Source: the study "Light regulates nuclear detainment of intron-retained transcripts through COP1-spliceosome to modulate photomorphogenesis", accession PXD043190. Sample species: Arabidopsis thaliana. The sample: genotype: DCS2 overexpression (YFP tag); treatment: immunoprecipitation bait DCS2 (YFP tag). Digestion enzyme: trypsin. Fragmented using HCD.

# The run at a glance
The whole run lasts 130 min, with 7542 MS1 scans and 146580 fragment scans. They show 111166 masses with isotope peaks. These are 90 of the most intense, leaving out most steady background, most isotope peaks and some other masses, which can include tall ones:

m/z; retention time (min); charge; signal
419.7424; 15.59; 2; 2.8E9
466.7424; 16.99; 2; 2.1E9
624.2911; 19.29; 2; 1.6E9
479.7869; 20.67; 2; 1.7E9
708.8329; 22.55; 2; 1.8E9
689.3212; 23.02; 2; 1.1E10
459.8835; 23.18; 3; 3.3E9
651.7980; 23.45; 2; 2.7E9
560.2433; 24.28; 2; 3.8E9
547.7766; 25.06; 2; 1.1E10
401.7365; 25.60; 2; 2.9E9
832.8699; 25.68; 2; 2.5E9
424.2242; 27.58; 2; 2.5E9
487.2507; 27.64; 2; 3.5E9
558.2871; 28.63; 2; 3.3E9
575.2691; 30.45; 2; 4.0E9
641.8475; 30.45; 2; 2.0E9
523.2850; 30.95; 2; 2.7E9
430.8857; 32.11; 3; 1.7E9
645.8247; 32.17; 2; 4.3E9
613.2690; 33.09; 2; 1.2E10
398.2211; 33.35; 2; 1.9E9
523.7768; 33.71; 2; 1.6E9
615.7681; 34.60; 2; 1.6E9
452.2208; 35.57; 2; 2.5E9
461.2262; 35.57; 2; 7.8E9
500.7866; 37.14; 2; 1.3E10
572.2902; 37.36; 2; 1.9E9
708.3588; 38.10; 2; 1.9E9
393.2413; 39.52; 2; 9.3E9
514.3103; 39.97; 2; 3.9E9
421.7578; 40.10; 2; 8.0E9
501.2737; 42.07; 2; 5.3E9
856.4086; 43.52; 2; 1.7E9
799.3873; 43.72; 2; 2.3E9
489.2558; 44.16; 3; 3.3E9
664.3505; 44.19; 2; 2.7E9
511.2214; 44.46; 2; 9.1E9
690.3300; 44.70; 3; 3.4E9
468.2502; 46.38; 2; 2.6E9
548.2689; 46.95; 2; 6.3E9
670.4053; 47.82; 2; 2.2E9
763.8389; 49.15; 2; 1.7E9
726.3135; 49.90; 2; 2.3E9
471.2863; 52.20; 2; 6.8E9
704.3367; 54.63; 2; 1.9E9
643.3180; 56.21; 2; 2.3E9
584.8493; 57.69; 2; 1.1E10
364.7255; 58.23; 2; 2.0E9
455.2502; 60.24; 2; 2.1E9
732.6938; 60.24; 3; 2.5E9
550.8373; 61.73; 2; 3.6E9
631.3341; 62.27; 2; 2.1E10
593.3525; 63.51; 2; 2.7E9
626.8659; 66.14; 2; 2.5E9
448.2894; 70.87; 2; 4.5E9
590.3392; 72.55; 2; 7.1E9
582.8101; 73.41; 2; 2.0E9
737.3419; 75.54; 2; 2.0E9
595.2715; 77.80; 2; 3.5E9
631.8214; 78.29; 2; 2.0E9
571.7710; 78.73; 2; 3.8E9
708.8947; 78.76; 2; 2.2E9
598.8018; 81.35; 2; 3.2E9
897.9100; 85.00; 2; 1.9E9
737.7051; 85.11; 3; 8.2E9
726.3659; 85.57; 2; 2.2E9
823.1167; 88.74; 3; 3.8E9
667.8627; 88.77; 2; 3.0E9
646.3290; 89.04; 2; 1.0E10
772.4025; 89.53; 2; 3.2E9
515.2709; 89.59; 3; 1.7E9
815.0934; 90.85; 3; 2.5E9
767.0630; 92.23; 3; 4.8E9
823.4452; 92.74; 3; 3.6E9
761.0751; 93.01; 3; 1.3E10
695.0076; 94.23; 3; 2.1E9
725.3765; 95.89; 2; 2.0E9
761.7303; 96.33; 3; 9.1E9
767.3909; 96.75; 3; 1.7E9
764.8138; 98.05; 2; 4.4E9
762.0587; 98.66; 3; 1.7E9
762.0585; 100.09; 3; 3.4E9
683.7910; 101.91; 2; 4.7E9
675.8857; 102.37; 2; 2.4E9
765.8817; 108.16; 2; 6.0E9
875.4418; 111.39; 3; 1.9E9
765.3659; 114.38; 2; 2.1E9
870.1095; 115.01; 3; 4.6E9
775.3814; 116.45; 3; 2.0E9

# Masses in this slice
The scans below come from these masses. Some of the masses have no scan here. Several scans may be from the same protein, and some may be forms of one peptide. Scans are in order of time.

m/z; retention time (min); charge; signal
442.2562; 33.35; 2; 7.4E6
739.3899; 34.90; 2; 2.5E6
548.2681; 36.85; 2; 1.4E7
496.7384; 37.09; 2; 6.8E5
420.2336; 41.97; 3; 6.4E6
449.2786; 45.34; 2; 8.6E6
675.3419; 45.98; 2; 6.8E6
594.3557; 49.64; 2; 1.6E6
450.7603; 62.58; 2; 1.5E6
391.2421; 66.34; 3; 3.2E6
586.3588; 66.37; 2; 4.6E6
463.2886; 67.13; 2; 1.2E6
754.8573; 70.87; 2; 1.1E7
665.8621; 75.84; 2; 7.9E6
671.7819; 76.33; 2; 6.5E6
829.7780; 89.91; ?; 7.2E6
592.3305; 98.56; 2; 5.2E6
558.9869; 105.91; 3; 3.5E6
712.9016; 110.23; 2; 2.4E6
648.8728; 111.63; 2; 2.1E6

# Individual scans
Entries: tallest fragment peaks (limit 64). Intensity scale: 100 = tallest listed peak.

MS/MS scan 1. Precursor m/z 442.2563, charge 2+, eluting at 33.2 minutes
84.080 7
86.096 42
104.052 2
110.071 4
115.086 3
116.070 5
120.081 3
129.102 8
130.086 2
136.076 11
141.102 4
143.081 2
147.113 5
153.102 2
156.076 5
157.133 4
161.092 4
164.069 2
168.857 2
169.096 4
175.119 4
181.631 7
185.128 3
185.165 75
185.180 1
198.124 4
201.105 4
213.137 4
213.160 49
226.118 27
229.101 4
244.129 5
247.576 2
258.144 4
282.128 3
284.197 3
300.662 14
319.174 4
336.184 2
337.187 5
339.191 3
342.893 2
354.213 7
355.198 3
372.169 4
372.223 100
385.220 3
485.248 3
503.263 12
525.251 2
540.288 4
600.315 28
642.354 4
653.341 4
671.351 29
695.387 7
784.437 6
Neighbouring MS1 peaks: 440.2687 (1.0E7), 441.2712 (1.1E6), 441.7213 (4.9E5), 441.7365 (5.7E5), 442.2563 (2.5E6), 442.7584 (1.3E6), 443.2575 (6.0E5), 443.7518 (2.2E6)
Marked peaks: [(147.113, "y1"), (372.223, "y3"), (503.263, "y4"), (600.315, "y5"), (300.662, "y5^2"), (671.351, "y6"), (336.184, "y6^2"), (784.437, "y7"), (213.160, "b2"), (284.197, "b3"), (129.102, "y1-H2O"), (130.086, "y1-NH3"), (258.144, "y2-NH3"), (354.213, "y3-H2O"), (355.198, "y3-NH3"), (185.165, "a2"), (141.102, "int(AP-CO)"), (157.133, "int(LA-CO)"), (169.096, "int(AP)"), (185.128, "int(LA)"), (198.124, "int(PQ-CO)"), (201.105, "int(PM-CO)"), (226.118, "int(PQ)"), (229.101, "int(PM)"), (84.080, "immonium K-NH3"), (86.096, "immonium L/I"), (104.052, "immonium M")]
Assignment: VLAPMPQK
Estimated probability: 0.99

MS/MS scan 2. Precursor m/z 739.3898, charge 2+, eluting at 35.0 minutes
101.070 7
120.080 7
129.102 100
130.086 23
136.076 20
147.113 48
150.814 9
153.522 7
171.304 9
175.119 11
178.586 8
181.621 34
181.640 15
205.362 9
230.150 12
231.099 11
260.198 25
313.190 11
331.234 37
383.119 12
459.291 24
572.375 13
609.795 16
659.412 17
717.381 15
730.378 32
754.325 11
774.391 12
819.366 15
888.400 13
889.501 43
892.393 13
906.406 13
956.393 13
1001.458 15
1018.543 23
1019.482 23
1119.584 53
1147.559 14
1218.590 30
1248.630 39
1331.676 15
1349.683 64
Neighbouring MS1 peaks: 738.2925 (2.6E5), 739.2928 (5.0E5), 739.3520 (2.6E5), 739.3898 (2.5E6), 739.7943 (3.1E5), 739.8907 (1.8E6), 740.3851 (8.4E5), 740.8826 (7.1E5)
Marked peaks: [(147.113, "y1"), (260.198, "y2"), (331.234, "y3"), (459.291, "y4"), (572.375, "y5"), (659.412, "y6"), (889.501, "y8"), (1018.543, "y9"), (1119.584, "y10"), (1248.630, "y11"), (1349.683, "y12"), (230.150, "b2"), (819.366, "b7"), (906.406, "b8"), (1019.482, "b9"), (1147.559, "b10"), (1218.590, "b11"), (609.795, "b11^2"), (1331.676, "b12"), (129.102, "y1-H2O"), (130.086, "y1-NH3"), (888.400, "b8-H2O"), (730.378, "prec-H2O^2"), (231.099, "int(TE)"), (313.190, "int(LQA)"), (101.070, "immonium Q")]
Assignment: KTETETESLQALK
Estimated probability: 0.99

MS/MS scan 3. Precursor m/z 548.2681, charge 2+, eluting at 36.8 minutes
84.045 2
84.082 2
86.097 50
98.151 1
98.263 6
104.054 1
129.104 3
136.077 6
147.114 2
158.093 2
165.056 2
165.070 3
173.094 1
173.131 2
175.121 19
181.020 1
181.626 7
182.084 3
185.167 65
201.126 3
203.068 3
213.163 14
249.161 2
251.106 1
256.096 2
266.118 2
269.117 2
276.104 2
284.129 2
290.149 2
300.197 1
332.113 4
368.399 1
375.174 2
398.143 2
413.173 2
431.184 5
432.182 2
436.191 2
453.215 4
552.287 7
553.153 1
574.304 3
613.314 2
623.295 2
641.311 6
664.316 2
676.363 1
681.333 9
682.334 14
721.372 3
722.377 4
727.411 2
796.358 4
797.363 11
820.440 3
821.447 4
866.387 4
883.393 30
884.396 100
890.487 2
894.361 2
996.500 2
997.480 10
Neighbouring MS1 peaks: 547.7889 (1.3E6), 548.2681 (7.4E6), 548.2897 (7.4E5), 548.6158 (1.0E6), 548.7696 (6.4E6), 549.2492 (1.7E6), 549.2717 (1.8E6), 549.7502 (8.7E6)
Marked peaks: [(175.121, "y1"), (290.149, "y2"), (453.215, "y3"), (552.287, "y4"), (681.333, "y5"), (796.358, "y6"), (883.393, "y7"), (213.163, "b2"), (300.197, "b3"), (158.093, "y1-NH3"), (436.191, "y3-NH3"), (185.167, "a2"), (173.131, "int(IS-CO)"), (201.126, "int(IS)"), (203.068, "int(SD)"), (332.113, "int(SDE)"), (431.184, "int(SDEV)"), (84.045, "immonium E-H2O"), (86.097, "immonium L/I"), (136.077, "immonium Y")]
Assignment: VISDEVYDR
Estimated probability: 0.99

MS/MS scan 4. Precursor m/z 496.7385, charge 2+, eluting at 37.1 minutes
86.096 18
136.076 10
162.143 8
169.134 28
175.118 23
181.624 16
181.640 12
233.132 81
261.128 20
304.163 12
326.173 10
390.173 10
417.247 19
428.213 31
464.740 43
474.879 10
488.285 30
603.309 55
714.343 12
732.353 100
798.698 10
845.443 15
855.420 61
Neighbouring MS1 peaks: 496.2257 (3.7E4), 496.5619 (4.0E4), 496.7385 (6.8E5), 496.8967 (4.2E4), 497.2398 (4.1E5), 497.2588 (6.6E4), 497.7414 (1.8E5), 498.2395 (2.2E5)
Marked peaks: [(175.118, "y1"), (304.163, "y2"), (417.247, "y3"), (488.285, "y4"), (603.309, "y5"), (732.353, "y6"), (845.443, "y7"), (261.128, "b2"), (390.173, "b3"), (714.343, "y6-H2O"), (326.173, "b3-CH4SO"), (233.132, "a2"), (464.740, "prec-CH4SO^2"), (86.096, "immonium L/I")]
Assignment: M(+15.99)LEDALER
Estimated probability: 0.99

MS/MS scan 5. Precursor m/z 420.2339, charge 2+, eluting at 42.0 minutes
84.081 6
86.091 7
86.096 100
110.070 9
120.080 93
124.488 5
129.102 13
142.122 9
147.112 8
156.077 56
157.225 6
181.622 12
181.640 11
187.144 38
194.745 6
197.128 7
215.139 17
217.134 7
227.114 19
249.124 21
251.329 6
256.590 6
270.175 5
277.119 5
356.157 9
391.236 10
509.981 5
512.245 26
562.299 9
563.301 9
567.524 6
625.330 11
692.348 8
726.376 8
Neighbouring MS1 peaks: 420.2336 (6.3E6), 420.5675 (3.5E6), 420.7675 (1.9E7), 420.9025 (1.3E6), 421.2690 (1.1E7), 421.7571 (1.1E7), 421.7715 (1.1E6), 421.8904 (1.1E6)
Marked peaks: [(156.077, "y1"), (227.114, "y2"), (356.157, "y3"), (512.245, "y5"), (625.330, "y6"), (726.376, "y7"), (215.139, "b2"), (197.128, "b2-H2O"), (187.144, "a2"), (86.096, "immonium L/I"), (110.070, "immonium H")]
Assignment: ITIGVEAH
Estimated probability: 0.99

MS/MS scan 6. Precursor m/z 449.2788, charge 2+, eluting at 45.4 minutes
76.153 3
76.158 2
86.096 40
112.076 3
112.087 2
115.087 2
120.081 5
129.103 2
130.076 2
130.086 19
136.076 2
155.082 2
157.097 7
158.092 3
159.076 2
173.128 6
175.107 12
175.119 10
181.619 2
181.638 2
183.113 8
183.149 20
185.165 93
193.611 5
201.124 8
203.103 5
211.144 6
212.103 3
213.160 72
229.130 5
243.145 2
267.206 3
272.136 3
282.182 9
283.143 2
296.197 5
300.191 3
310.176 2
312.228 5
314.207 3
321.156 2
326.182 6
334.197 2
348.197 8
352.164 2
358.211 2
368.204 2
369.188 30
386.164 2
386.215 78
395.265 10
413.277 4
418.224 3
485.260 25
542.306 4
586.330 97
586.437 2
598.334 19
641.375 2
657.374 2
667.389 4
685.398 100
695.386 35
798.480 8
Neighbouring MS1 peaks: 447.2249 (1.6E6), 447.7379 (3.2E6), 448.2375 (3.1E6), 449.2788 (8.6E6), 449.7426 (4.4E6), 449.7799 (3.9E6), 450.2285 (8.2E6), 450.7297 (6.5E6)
Marked peaks: [(175.119, "y1"), (386.215, "y4"), (193.611, "y4^2"), (243.145, "y5^2"), (586.330, "y6"), (685.398, "y7"), (798.480, "y8"), (213.160, "b2"), (312.228, "b3"), (413.277, "b4"), (158.092, "y1-NH3"), (272.136, "y3-NH3"), (368.204, "y4-H2O"), (369.188, "y4-NH3"), (667.389, "y7-H2O"), (334.197, "y7-H2O^2"), (395.265, "b4-H2O"), (185.165, "a2"), (155.082, "int(PG)"), (173.128, "int(VT-CO)"), (183.113, "int(VT-H2O)"), (201.124, "int(VT)"), (212.103, "int(PGG)"), (282.182, "int(VTV-H2O)"), (296.197, "int(LVT-H2O)"), (300.191, "int(VTV)"), (314.207, "int(LVT)"), (86.096, "immonium L/I"), (112.087, "immonium R-NH3")]
Assignment: VLVTVPGGR
Estimated probability: 0.99

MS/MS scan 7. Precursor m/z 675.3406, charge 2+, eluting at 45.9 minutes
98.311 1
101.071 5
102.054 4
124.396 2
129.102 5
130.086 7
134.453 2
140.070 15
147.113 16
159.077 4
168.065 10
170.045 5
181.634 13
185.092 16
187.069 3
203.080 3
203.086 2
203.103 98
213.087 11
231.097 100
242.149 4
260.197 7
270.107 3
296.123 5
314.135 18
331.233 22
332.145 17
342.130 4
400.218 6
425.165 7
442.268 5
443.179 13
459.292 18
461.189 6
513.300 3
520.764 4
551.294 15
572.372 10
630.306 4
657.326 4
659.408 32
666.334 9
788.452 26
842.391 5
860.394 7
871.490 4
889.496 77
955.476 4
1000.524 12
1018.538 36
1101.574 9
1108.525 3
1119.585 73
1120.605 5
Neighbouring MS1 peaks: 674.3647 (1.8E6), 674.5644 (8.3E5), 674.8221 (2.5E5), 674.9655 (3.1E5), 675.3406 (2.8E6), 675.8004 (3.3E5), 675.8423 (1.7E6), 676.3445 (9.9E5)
Relative to scan 2, this peptide measures about 128.10 Da lighter. Shared peaks include that scan's y2, y3, y4, y5, y6, y8, y9 and y10.
Marked peaks: [(147.113, "y1"), (260.197, "y2"), (331.233, "y3"), (459.292, "y4"), (572.372, "y5"), (659.408, "y6"), (788.452, "y7"), (889.496, "y8"), (1018.538, "y9"), (1119.585, "y10"), (231.097, "b2"), (332.145, "b3"), (461.189, "b4"), (129.102, "y1-H2O"), (130.086, "y1-NH3"), (442.268, "y4-NH3"), (871.490, "y8-H2O"), (1000.524, "y9-H2O"), (1101.574, "y10-H2O"), (551.294, "y10-H2O^2"), (213.087, "b2-H2O"), (314.135, "b3-H2O"), (443.179, "b4-H2O"), (203.103, "a2"), (666.334, "prec-H2O^2"), (242.149, "int(LQ)"), (400.218, "int(SLQA)"), (101.071, "immonium Q"), (102.054, "immonium E")]
Assignment: TETETESLQALK
Estimated probability: 0.99

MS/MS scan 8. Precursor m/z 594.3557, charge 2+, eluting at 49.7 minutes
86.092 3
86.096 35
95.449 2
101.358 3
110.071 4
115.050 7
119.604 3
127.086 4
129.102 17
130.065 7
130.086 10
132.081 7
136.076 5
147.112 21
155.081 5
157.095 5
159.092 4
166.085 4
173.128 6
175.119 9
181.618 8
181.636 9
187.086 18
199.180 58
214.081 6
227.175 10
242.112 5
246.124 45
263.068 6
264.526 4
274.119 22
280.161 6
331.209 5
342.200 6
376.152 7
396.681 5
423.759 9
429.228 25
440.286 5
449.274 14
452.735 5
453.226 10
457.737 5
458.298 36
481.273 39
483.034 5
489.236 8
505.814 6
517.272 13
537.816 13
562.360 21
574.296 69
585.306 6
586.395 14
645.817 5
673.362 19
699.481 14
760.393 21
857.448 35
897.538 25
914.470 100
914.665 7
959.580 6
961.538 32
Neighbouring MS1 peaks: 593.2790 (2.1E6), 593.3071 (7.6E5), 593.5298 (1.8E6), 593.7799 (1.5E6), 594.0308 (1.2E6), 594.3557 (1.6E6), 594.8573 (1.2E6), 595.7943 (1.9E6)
Marked peaks: [(147.112, "y1"), (458.298, "y4"), (586.395, "y5"), (699.481, "y6"), (423.759, "y7^2"), (961.538, "y8"), (481.273, "y8^2"), (537.816, "y9^2"), (227.175, "b2"), (342.200, "b3"), (489.236, "b4"), (129.102, "y1-H2O"), (130.086, "y1-NH3"), (440.286, "y4-H2O"), (897.538, "y8-CH4SO"), (449.274, "y8-CH4SO^2"), (505.814, "y9-CH4SO^2"), (199.180, "a2"), (562.360, "prec-CH4SO^2"), (376.152, "int(IDM(+15.99))"), (86.096, "immonium L/I")]
Assignment: LIDM(+15.99)LKPTIK
Estimated probability: 0.99

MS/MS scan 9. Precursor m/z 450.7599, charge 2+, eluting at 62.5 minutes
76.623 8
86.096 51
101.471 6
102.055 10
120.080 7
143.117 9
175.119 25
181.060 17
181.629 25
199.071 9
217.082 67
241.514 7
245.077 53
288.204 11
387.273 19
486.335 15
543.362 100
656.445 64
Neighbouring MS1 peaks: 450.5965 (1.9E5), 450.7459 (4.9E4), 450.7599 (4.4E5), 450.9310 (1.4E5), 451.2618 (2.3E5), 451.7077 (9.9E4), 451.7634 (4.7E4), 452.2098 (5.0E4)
Marked peaks: [(175.119, "y1"), (288.204, "y2"), (387.273, "y3"), (543.362, "y5"), (656.445, "y6"), (245.077, "b2"), (217.082, "a2"), (86.096, "immonium L/I"), (102.055, "immonium E")]
Assignment: DELGVVLR
Estimated probability: 0.99

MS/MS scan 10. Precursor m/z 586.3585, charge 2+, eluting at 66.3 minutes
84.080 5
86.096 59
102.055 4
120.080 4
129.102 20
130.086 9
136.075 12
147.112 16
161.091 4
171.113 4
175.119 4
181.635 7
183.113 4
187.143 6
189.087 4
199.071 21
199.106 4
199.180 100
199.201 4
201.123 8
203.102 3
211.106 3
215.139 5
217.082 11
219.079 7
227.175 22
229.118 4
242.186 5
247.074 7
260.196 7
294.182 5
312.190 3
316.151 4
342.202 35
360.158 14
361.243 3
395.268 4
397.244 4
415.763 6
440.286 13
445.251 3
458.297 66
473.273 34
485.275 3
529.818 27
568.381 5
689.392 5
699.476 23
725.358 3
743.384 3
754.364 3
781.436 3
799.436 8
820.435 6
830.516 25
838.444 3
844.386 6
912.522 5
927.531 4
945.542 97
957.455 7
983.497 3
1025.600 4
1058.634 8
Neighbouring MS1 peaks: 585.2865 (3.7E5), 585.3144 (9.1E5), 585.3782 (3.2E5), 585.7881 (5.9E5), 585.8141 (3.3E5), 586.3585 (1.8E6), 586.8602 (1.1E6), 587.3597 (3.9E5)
Compared with scan 8, the neutral mass is about 15.99 Da lighter. Recurring here: that scan's b2, b3, y1, y4 and y6. Shifted by that mass, divided by the ion's charge: that scan's y7^2 to 415.763, y8 to 945.542, y8^2 to 473.273, y9^2 to 529.818.
Marked peaks: [(147.112, "y1"), (260.196, "y2"), (361.243, "y3"), (458.297, "y4"), (699.476, "y6"), (830.516, "y7"), (415.763, "y7^2"), (945.542, "y8"), (473.273, "y8^2"), (1058.634, "y9"), (529.818, "y9^2"), (227.175, "b2"), (342.202, "b3"), (912.522, "b8"), (1025.600, "b9"), (129.102, "y1-H2O"), (130.086, "y1-NH3"), (242.186, "y2-H2O"), (440.286, "y4-H2O"), (568.381, "y5-H2O"), (927.531, "y8-H2O"), (199.180, "a2"), (171.113, "int(PT-CO)"), (187.143, "int(TI-CO)"), (199.106, "int(PT)"), (201.123, "int(ID-CO)"), (215.139, "int(TI)"), (219.079, "int(DM-CO)"), (229.118, "int(ID)"), (247.074, "int(DM)"), (294.182, "int(PTI-H2O)"), (312.190, "int(PTI)"), (360.158, "int(IDM)"), (84.080, "immonium K-NH3"), (86.096, "immonium L/I")]
Assignment: LIDMLKPTIK
Estimated probability: 0.99

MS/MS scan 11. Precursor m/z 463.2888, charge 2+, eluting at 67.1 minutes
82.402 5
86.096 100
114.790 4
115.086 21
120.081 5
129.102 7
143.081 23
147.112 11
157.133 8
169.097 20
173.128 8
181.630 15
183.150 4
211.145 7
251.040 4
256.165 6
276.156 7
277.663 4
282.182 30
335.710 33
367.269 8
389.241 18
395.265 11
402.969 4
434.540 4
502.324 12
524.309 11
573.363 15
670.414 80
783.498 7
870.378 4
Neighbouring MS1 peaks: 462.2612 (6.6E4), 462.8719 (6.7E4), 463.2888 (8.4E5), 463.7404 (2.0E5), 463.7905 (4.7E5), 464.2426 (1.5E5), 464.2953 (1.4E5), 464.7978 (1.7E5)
Marked peaks: [(147.112, "y1"), (276.156, "y2"), (389.241, "y3"), (502.324, "y4"), (573.363, "y5"), (670.414, "y6"), (335.710, "y6^2"), (783.498, "y7"), (143.081, "b2"), (256.165, "b3"), (129.102, "y1-H2O"), (115.086, "a2"), (169.097, "int(PA)"), (183.150, "int(LP-CO)"), (211.145, "int(LP)"), (282.182, "int(ALP)"), (395.265, "int(LPAI)"), (524.309, "int(PAILE)"), (86.096, "immonium L/I")]
Assignment: AALPAILEK
Estimated probability: 0.99

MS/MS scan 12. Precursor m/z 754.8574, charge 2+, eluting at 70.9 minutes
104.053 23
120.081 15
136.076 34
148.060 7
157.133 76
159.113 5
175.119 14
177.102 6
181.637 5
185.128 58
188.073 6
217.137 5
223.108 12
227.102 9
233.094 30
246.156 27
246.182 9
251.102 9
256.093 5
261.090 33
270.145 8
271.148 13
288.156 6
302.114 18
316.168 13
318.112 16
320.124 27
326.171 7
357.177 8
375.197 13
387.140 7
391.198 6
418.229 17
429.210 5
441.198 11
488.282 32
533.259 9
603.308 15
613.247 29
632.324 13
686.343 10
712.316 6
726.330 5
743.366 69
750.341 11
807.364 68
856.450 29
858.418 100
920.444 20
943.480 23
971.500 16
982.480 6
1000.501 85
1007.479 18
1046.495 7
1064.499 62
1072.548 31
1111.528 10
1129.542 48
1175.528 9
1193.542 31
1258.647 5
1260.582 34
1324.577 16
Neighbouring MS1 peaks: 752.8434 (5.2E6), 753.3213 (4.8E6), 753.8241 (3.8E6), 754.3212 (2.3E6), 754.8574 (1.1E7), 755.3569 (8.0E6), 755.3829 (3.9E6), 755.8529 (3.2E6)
Marked peaks: [(175.119, "y1"), (246.156, "y2"), (375.197, "y3"), (488.282, "y4"), (603.308, "y5"), (750.341, "y6"), (807.364, "y7"), (920.444, "y8"), (1007.479, "y9"), (1064.499, "y10"), (1193.542, "y11"), (1324.577, "y12"), (185.128, "b2"), (316.168, "b3"), (686.343, "y6-CH4SO"), (743.366, "y7-CH4SO"), (856.450, "y8-CH4SO"), (943.480, "y9-CH4SO"), (1000.501, "y10-CH4SO"), (1046.495, "y10-H2O"), (1129.542, "y11-CH4SO"), (1175.528, "y11-H2O"), (1260.582, "y12-CH4SO"), (157.133, "a2"), (318.112, "int(MEG)"), (104.053, "immonium M")]
Assignment: AIMEGSLGM(+15.99)DLEAR
Estimated probability: 0.99
Further peaks fit a co-eluting peptide: YSSVTLPEVDGDVK, charge 2, m/z 754.88; its peaks: y2 246.182, b2 251.102, y4 418.229, y5 533.259, y6 632.324, y8 858.418, y9 971.500, y10 1072.548, y12 1258.647

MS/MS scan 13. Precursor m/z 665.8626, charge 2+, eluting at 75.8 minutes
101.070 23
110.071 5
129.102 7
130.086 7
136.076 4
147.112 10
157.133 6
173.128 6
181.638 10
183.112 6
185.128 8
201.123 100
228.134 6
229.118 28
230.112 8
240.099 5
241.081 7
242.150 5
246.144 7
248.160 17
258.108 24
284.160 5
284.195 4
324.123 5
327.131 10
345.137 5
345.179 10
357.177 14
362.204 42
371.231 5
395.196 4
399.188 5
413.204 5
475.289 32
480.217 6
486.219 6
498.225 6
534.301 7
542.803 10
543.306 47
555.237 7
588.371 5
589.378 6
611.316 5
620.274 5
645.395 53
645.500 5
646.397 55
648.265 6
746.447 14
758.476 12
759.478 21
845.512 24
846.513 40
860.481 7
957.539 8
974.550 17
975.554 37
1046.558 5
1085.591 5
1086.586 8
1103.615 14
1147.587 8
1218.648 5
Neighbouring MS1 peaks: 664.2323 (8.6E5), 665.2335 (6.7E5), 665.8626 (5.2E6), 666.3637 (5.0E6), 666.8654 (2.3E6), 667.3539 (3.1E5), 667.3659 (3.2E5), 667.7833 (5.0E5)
Marked peaks: [(147.112, "y1"), (248.160, "y2"), (362.204, "y3"), (475.289, "y4"), (588.371, "y5"), (645.395, "y6"), (758.476, "y7"), (845.512, "y8"), (974.550, "y9"), (229.118, "b2"), (357.177, "b3"), (486.219, "b4"), (129.102, "y1-H2O"), (130.086, "y1-NH3"), (345.179, "y3-NH3"), (371.231, "y7-NH3^2"), (1085.591, "y10-NH3"), (542.803, "y10-H2O^2"), (555.237, "b5-H2O"), (201.123, "a2"), (228.134, "int(IN)"), (230.112, "int(QE-CO)"), (240.099, "int(QE-H2O)"), (242.150, "int(IQ)"), (258.108, "int(QE)"), (284.195, "int(IGI)"), (327.131, "int(QES-H2O)"), (345.137, "int(QES)"), (101.070, "immonium Q")]
Assignment: DIQESIGIINTK
Estimated probability: 0.99

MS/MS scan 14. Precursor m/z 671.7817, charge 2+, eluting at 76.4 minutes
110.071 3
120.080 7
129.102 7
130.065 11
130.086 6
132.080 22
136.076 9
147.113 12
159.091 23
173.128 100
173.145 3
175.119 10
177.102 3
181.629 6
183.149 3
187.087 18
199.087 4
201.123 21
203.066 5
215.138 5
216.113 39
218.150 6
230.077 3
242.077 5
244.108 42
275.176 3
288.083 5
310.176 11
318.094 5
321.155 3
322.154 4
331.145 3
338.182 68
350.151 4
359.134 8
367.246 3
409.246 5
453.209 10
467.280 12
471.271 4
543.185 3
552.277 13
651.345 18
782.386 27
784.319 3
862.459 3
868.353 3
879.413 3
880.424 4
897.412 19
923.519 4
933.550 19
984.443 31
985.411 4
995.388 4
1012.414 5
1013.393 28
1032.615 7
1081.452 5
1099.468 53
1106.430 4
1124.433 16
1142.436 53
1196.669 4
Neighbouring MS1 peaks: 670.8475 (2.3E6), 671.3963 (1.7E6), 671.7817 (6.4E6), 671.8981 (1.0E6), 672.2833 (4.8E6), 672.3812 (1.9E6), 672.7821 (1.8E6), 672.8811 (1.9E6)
Marked peaks: [(175.119, "y1"), (338.182, "y2"), (453.209, "y3"), (552.277, "y4"), (651.345, "y5"), (782.386, "y6"), (897.412, "y7"), (984.443, "y8"), (1099.468, "y9"), (244.108, "b2"), (359.134, "b3"), (321.155, "y2-NH3"), (1081.452, "y9-H2O"), (543.185, "b5-H2O"), (216.113, "a2"), (203.066, "int(DS)"), (318.094, "int(DSD)"), (136.076, "immonium Y"), (159.091, "immonium W")]
Assignment: GWDSDMVVDYR
Estimated probability: 0.90

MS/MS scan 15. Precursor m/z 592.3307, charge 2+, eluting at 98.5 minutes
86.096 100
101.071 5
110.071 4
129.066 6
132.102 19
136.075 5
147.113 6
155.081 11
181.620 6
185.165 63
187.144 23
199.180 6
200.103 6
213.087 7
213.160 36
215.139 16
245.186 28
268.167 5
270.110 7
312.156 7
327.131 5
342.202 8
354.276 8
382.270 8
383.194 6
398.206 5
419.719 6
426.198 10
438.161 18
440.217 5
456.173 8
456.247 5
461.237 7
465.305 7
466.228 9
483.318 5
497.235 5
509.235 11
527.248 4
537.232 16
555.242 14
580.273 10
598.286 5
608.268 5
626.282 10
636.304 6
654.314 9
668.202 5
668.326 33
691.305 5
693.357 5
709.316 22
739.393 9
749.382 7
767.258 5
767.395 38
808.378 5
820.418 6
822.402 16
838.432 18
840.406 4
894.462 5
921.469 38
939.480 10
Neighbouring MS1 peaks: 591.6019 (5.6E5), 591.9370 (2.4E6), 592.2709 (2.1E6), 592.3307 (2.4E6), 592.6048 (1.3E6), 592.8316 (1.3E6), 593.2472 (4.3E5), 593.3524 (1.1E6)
Marked peaks: [(132.102, "y1"), (245.186, "y2"), (213.160, "b2"), (342.202, "b3"), (456.247, "b5"), (668.326, "b7"), (767.395, "b8"), (838.432, "b9"), (939.480, "b10"), (749.382, "b8-H2O"), (820.418, "b9-H2O"), (921.469, "b10-H2O"), (185.165, "a2"), (155.081, "int(GP)"), (187.144, "int(TI-CO)"), (213.087, "int(PD)"), (215.139, "int(TI)"), (270.110, "int(GPD)"), (312.156, "int(PDV)"), (327.131, "int(GGPD)"), (383.194, "int(PDVA)"), (86.096, "immonium L/I")]
Assignment: VIEGGPDVATIL
Estimated probability: 0.99

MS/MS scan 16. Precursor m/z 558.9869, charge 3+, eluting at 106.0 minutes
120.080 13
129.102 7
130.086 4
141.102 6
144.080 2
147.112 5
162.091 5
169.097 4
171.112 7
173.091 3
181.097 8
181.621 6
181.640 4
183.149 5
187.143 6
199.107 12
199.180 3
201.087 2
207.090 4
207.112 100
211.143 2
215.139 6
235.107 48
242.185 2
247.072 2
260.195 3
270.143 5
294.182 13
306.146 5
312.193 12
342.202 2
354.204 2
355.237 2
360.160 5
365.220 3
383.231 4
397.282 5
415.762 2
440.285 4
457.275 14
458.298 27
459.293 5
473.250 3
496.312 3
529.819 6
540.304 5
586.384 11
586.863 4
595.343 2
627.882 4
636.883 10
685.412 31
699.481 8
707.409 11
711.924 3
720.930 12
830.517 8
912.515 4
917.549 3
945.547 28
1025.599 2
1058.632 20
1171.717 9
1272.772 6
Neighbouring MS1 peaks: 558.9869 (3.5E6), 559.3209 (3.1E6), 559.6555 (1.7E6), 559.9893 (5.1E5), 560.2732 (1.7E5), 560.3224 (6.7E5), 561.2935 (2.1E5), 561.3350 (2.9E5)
Relative to scan 10, this peptide measures about 503.24 Da heavier. The peaks in common include that scan's y2, y4, y6, y7, y7^2, y8, y9 and y9^2.
Marked peaks: [(147.112, "y1"), (260.195, "y2"), (458.298, "y4"), (699.481, "y6"), (830.517, "y7"), (415.762, "y7^2"), (945.547, "y8"), (1058.632, "y9"), (529.819, "y9^2"), (1171.717, "y10"), (1272.772, "y11"), (636.883, "y11^2"), (685.412, "y12^2"), (457.275, "y12^3"), (720.930, "y13^2"), (235.107, "b2"), (306.146, "b3"), (129.102, "y1-H2O"), (130.086, "y1-NH3"), (242.185, "y2-H2O"), (440.285, "y4-H2O"), (627.882, "y11-H2O^2"), (711.924, "y13-H2O^2"), (207.112, "a2"), (141.102, "int(AP-CO)"), (169.097, "int(AP)"), (171.112, "int(PT-CO)"), (181.097, "int(PT-H2O)"), (187.143, "int(TL-CO)"), (199.107, "int(PT)"), (215.139, "int(TL)"), (294.182, "int(PTL-H2O)"), (312.193, "int(PTL)"), (342.202, "int(LID)"), (360.160, "int(IDM)"), (383.231, "int(APTL)"), (540.304, "int(PTLID)"), (120.080, "immonium F")]
Assignment: SFAPTLIDMLKPTIK
Estimated probability: 0.99

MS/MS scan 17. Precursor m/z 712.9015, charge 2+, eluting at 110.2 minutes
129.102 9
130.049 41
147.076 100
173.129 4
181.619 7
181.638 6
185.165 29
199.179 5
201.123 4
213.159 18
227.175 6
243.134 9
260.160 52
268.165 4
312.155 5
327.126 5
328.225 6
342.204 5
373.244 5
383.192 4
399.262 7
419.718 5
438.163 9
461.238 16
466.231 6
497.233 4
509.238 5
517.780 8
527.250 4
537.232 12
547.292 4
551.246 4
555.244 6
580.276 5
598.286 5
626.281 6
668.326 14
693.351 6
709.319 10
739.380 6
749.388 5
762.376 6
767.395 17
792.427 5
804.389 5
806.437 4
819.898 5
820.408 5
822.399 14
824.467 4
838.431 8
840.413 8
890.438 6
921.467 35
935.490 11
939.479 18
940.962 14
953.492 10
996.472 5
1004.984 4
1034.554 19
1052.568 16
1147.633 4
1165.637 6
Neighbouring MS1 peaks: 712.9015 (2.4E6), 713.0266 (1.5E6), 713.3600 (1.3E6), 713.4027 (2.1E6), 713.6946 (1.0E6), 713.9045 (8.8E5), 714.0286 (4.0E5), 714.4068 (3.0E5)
Relative to scan 15, this peptide measures about 241.14 Da heavier. Shared peaks include that scan's b2, b3, b7, b8, b9 and b10. Shifted by that mass: scan 15's y1 to 373.244 (y3 here).
Marked peaks: [(147.076, "y1"), (260.160, "y2"), (373.244, "y3"), (213.159, "b2"), (342.204, "b3"), (668.326, "b7"), (767.395, "b8"), (838.431, "b9"), (939.479, "b10"), (1052.568, "b11"), (1165.637, "b12"), (130.049, "y1-NH3"), (243.134, "y2-NH3"), (749.388, "b8-H2O"), (921.467, "b10-H2O"), (1034.554, "b11-H2O"), (1147.633, "b12-H2O"), (185.165, "a2"), (199.179, "int(IL-CO)"), (227.175, "int(IL)"), (312.155, "int(PDV)"), (328.225, "int(TIL)"), (383.192, "int(PDVA)"), (399.262, "int(ATIL)")]
Assignment: VIEGGPDVATILLQ
Estimated probability: 0.99

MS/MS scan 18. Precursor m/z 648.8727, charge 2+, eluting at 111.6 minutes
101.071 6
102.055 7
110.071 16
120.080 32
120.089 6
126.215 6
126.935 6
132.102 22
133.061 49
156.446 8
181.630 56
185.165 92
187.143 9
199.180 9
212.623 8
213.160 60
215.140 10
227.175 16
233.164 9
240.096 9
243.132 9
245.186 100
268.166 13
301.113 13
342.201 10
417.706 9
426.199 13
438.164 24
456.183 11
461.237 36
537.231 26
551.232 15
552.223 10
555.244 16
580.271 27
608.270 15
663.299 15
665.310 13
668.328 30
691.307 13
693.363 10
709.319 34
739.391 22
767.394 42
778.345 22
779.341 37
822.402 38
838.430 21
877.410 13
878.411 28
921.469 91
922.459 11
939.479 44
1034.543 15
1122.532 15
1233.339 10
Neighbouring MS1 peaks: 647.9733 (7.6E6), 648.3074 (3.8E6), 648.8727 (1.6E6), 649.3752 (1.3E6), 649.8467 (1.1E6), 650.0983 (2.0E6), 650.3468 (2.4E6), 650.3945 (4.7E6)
Relative to scan 15, this peptide measures about 113.08 Da heavier. The peaks in common include scan 15's b2, b3, b7, b8, b9, b10, y1 and y2.
Marked peaks: [(132.102, "y1"), (245.186, "y2"), (213.160, "b2"), (342.201, "b3"), (668.328, "b7"), (767.394, "b8"), (838.430, "b9"), (939.479, "b10"), (227.175, "y2-H2O"), (921.469, "b10-H2O"), (1034.543, "b11-H2O"), (185.165, "a2"), (187.143, "int(TI-CO)"), (215.140, "int(TI)"), (243.132, "int(IE)"), (102.055, "immonium E")]
Assignment: VIEGGPDVATILL
Estimated probability: 0.99

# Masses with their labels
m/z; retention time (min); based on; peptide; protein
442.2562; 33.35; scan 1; VLAPMPQK; PTAC6
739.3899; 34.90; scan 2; KTETETESLQALK; SUR1
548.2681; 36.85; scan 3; VISDEVYDR; SUR1
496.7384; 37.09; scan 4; M(+15.99)LEDALER; SUR1 (or a close relative)
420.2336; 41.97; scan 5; ITIGVEAH; SUR1
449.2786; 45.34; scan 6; VLVTVPGGR; PTAC6
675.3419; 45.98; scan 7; TETETESLQALK; SUR1
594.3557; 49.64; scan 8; LIDM(+15.99)LKPTIK; ALDH3F1
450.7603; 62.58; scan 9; DELGVVLR; ALDH3F1
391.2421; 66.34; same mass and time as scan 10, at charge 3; LIDMLKPTIK; ALDH3F1
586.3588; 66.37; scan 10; LIDMLKPTIK; ALDH3F1
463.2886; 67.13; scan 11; AALPAILEK; SUR1
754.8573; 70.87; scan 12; AIMEGSLGM(+15.99)DLEAR; ALDH3F1
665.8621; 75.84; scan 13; DIQESIGIINTK; ALDH3F1
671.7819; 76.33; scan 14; GWDSDMVVDYR; PTAC6
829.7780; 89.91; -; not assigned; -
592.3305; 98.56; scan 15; VIEGGPDVATIL; ALDH3F1
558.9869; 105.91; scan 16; SFAPTLIDMLKPTIK; ALDH3F1
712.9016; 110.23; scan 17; VIEGGPDVATILLQ; ALDH3F1
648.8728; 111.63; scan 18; VIEGGPDVATILL; ALDH3F1

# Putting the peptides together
- Scans 1, 6 and 14: 3 peptides of PLASTID TRANSCRIPTIONALLY ACTIVE protein 6, chloroplastic (PTAC6, Q9XI19). These scans cover residues 119-129, 178-185 and 259-267 of its 328 residues.
- Scans 2, 3, 4, 5, 7 and 11: 6 peptides of S-alkyl-thiohydroximate lyase SUR1 (SUR1, Q9SIV0). These scans cover residues 240-248, 322-330, 416-431 and 442-454 of its 462 residues. 1 of the peptides could also come from a close relative.
- Scans 8, 9, 10, 12, 13, 15, 16, 17 and 18: 8 peptides of Aldehyde dehydrogenase family 3 member F1 (ALDH3F1, Q70E96). These scans cover residues 66-73, 169-182, 263-277, 359-370 and 439-452 of its 484 residues.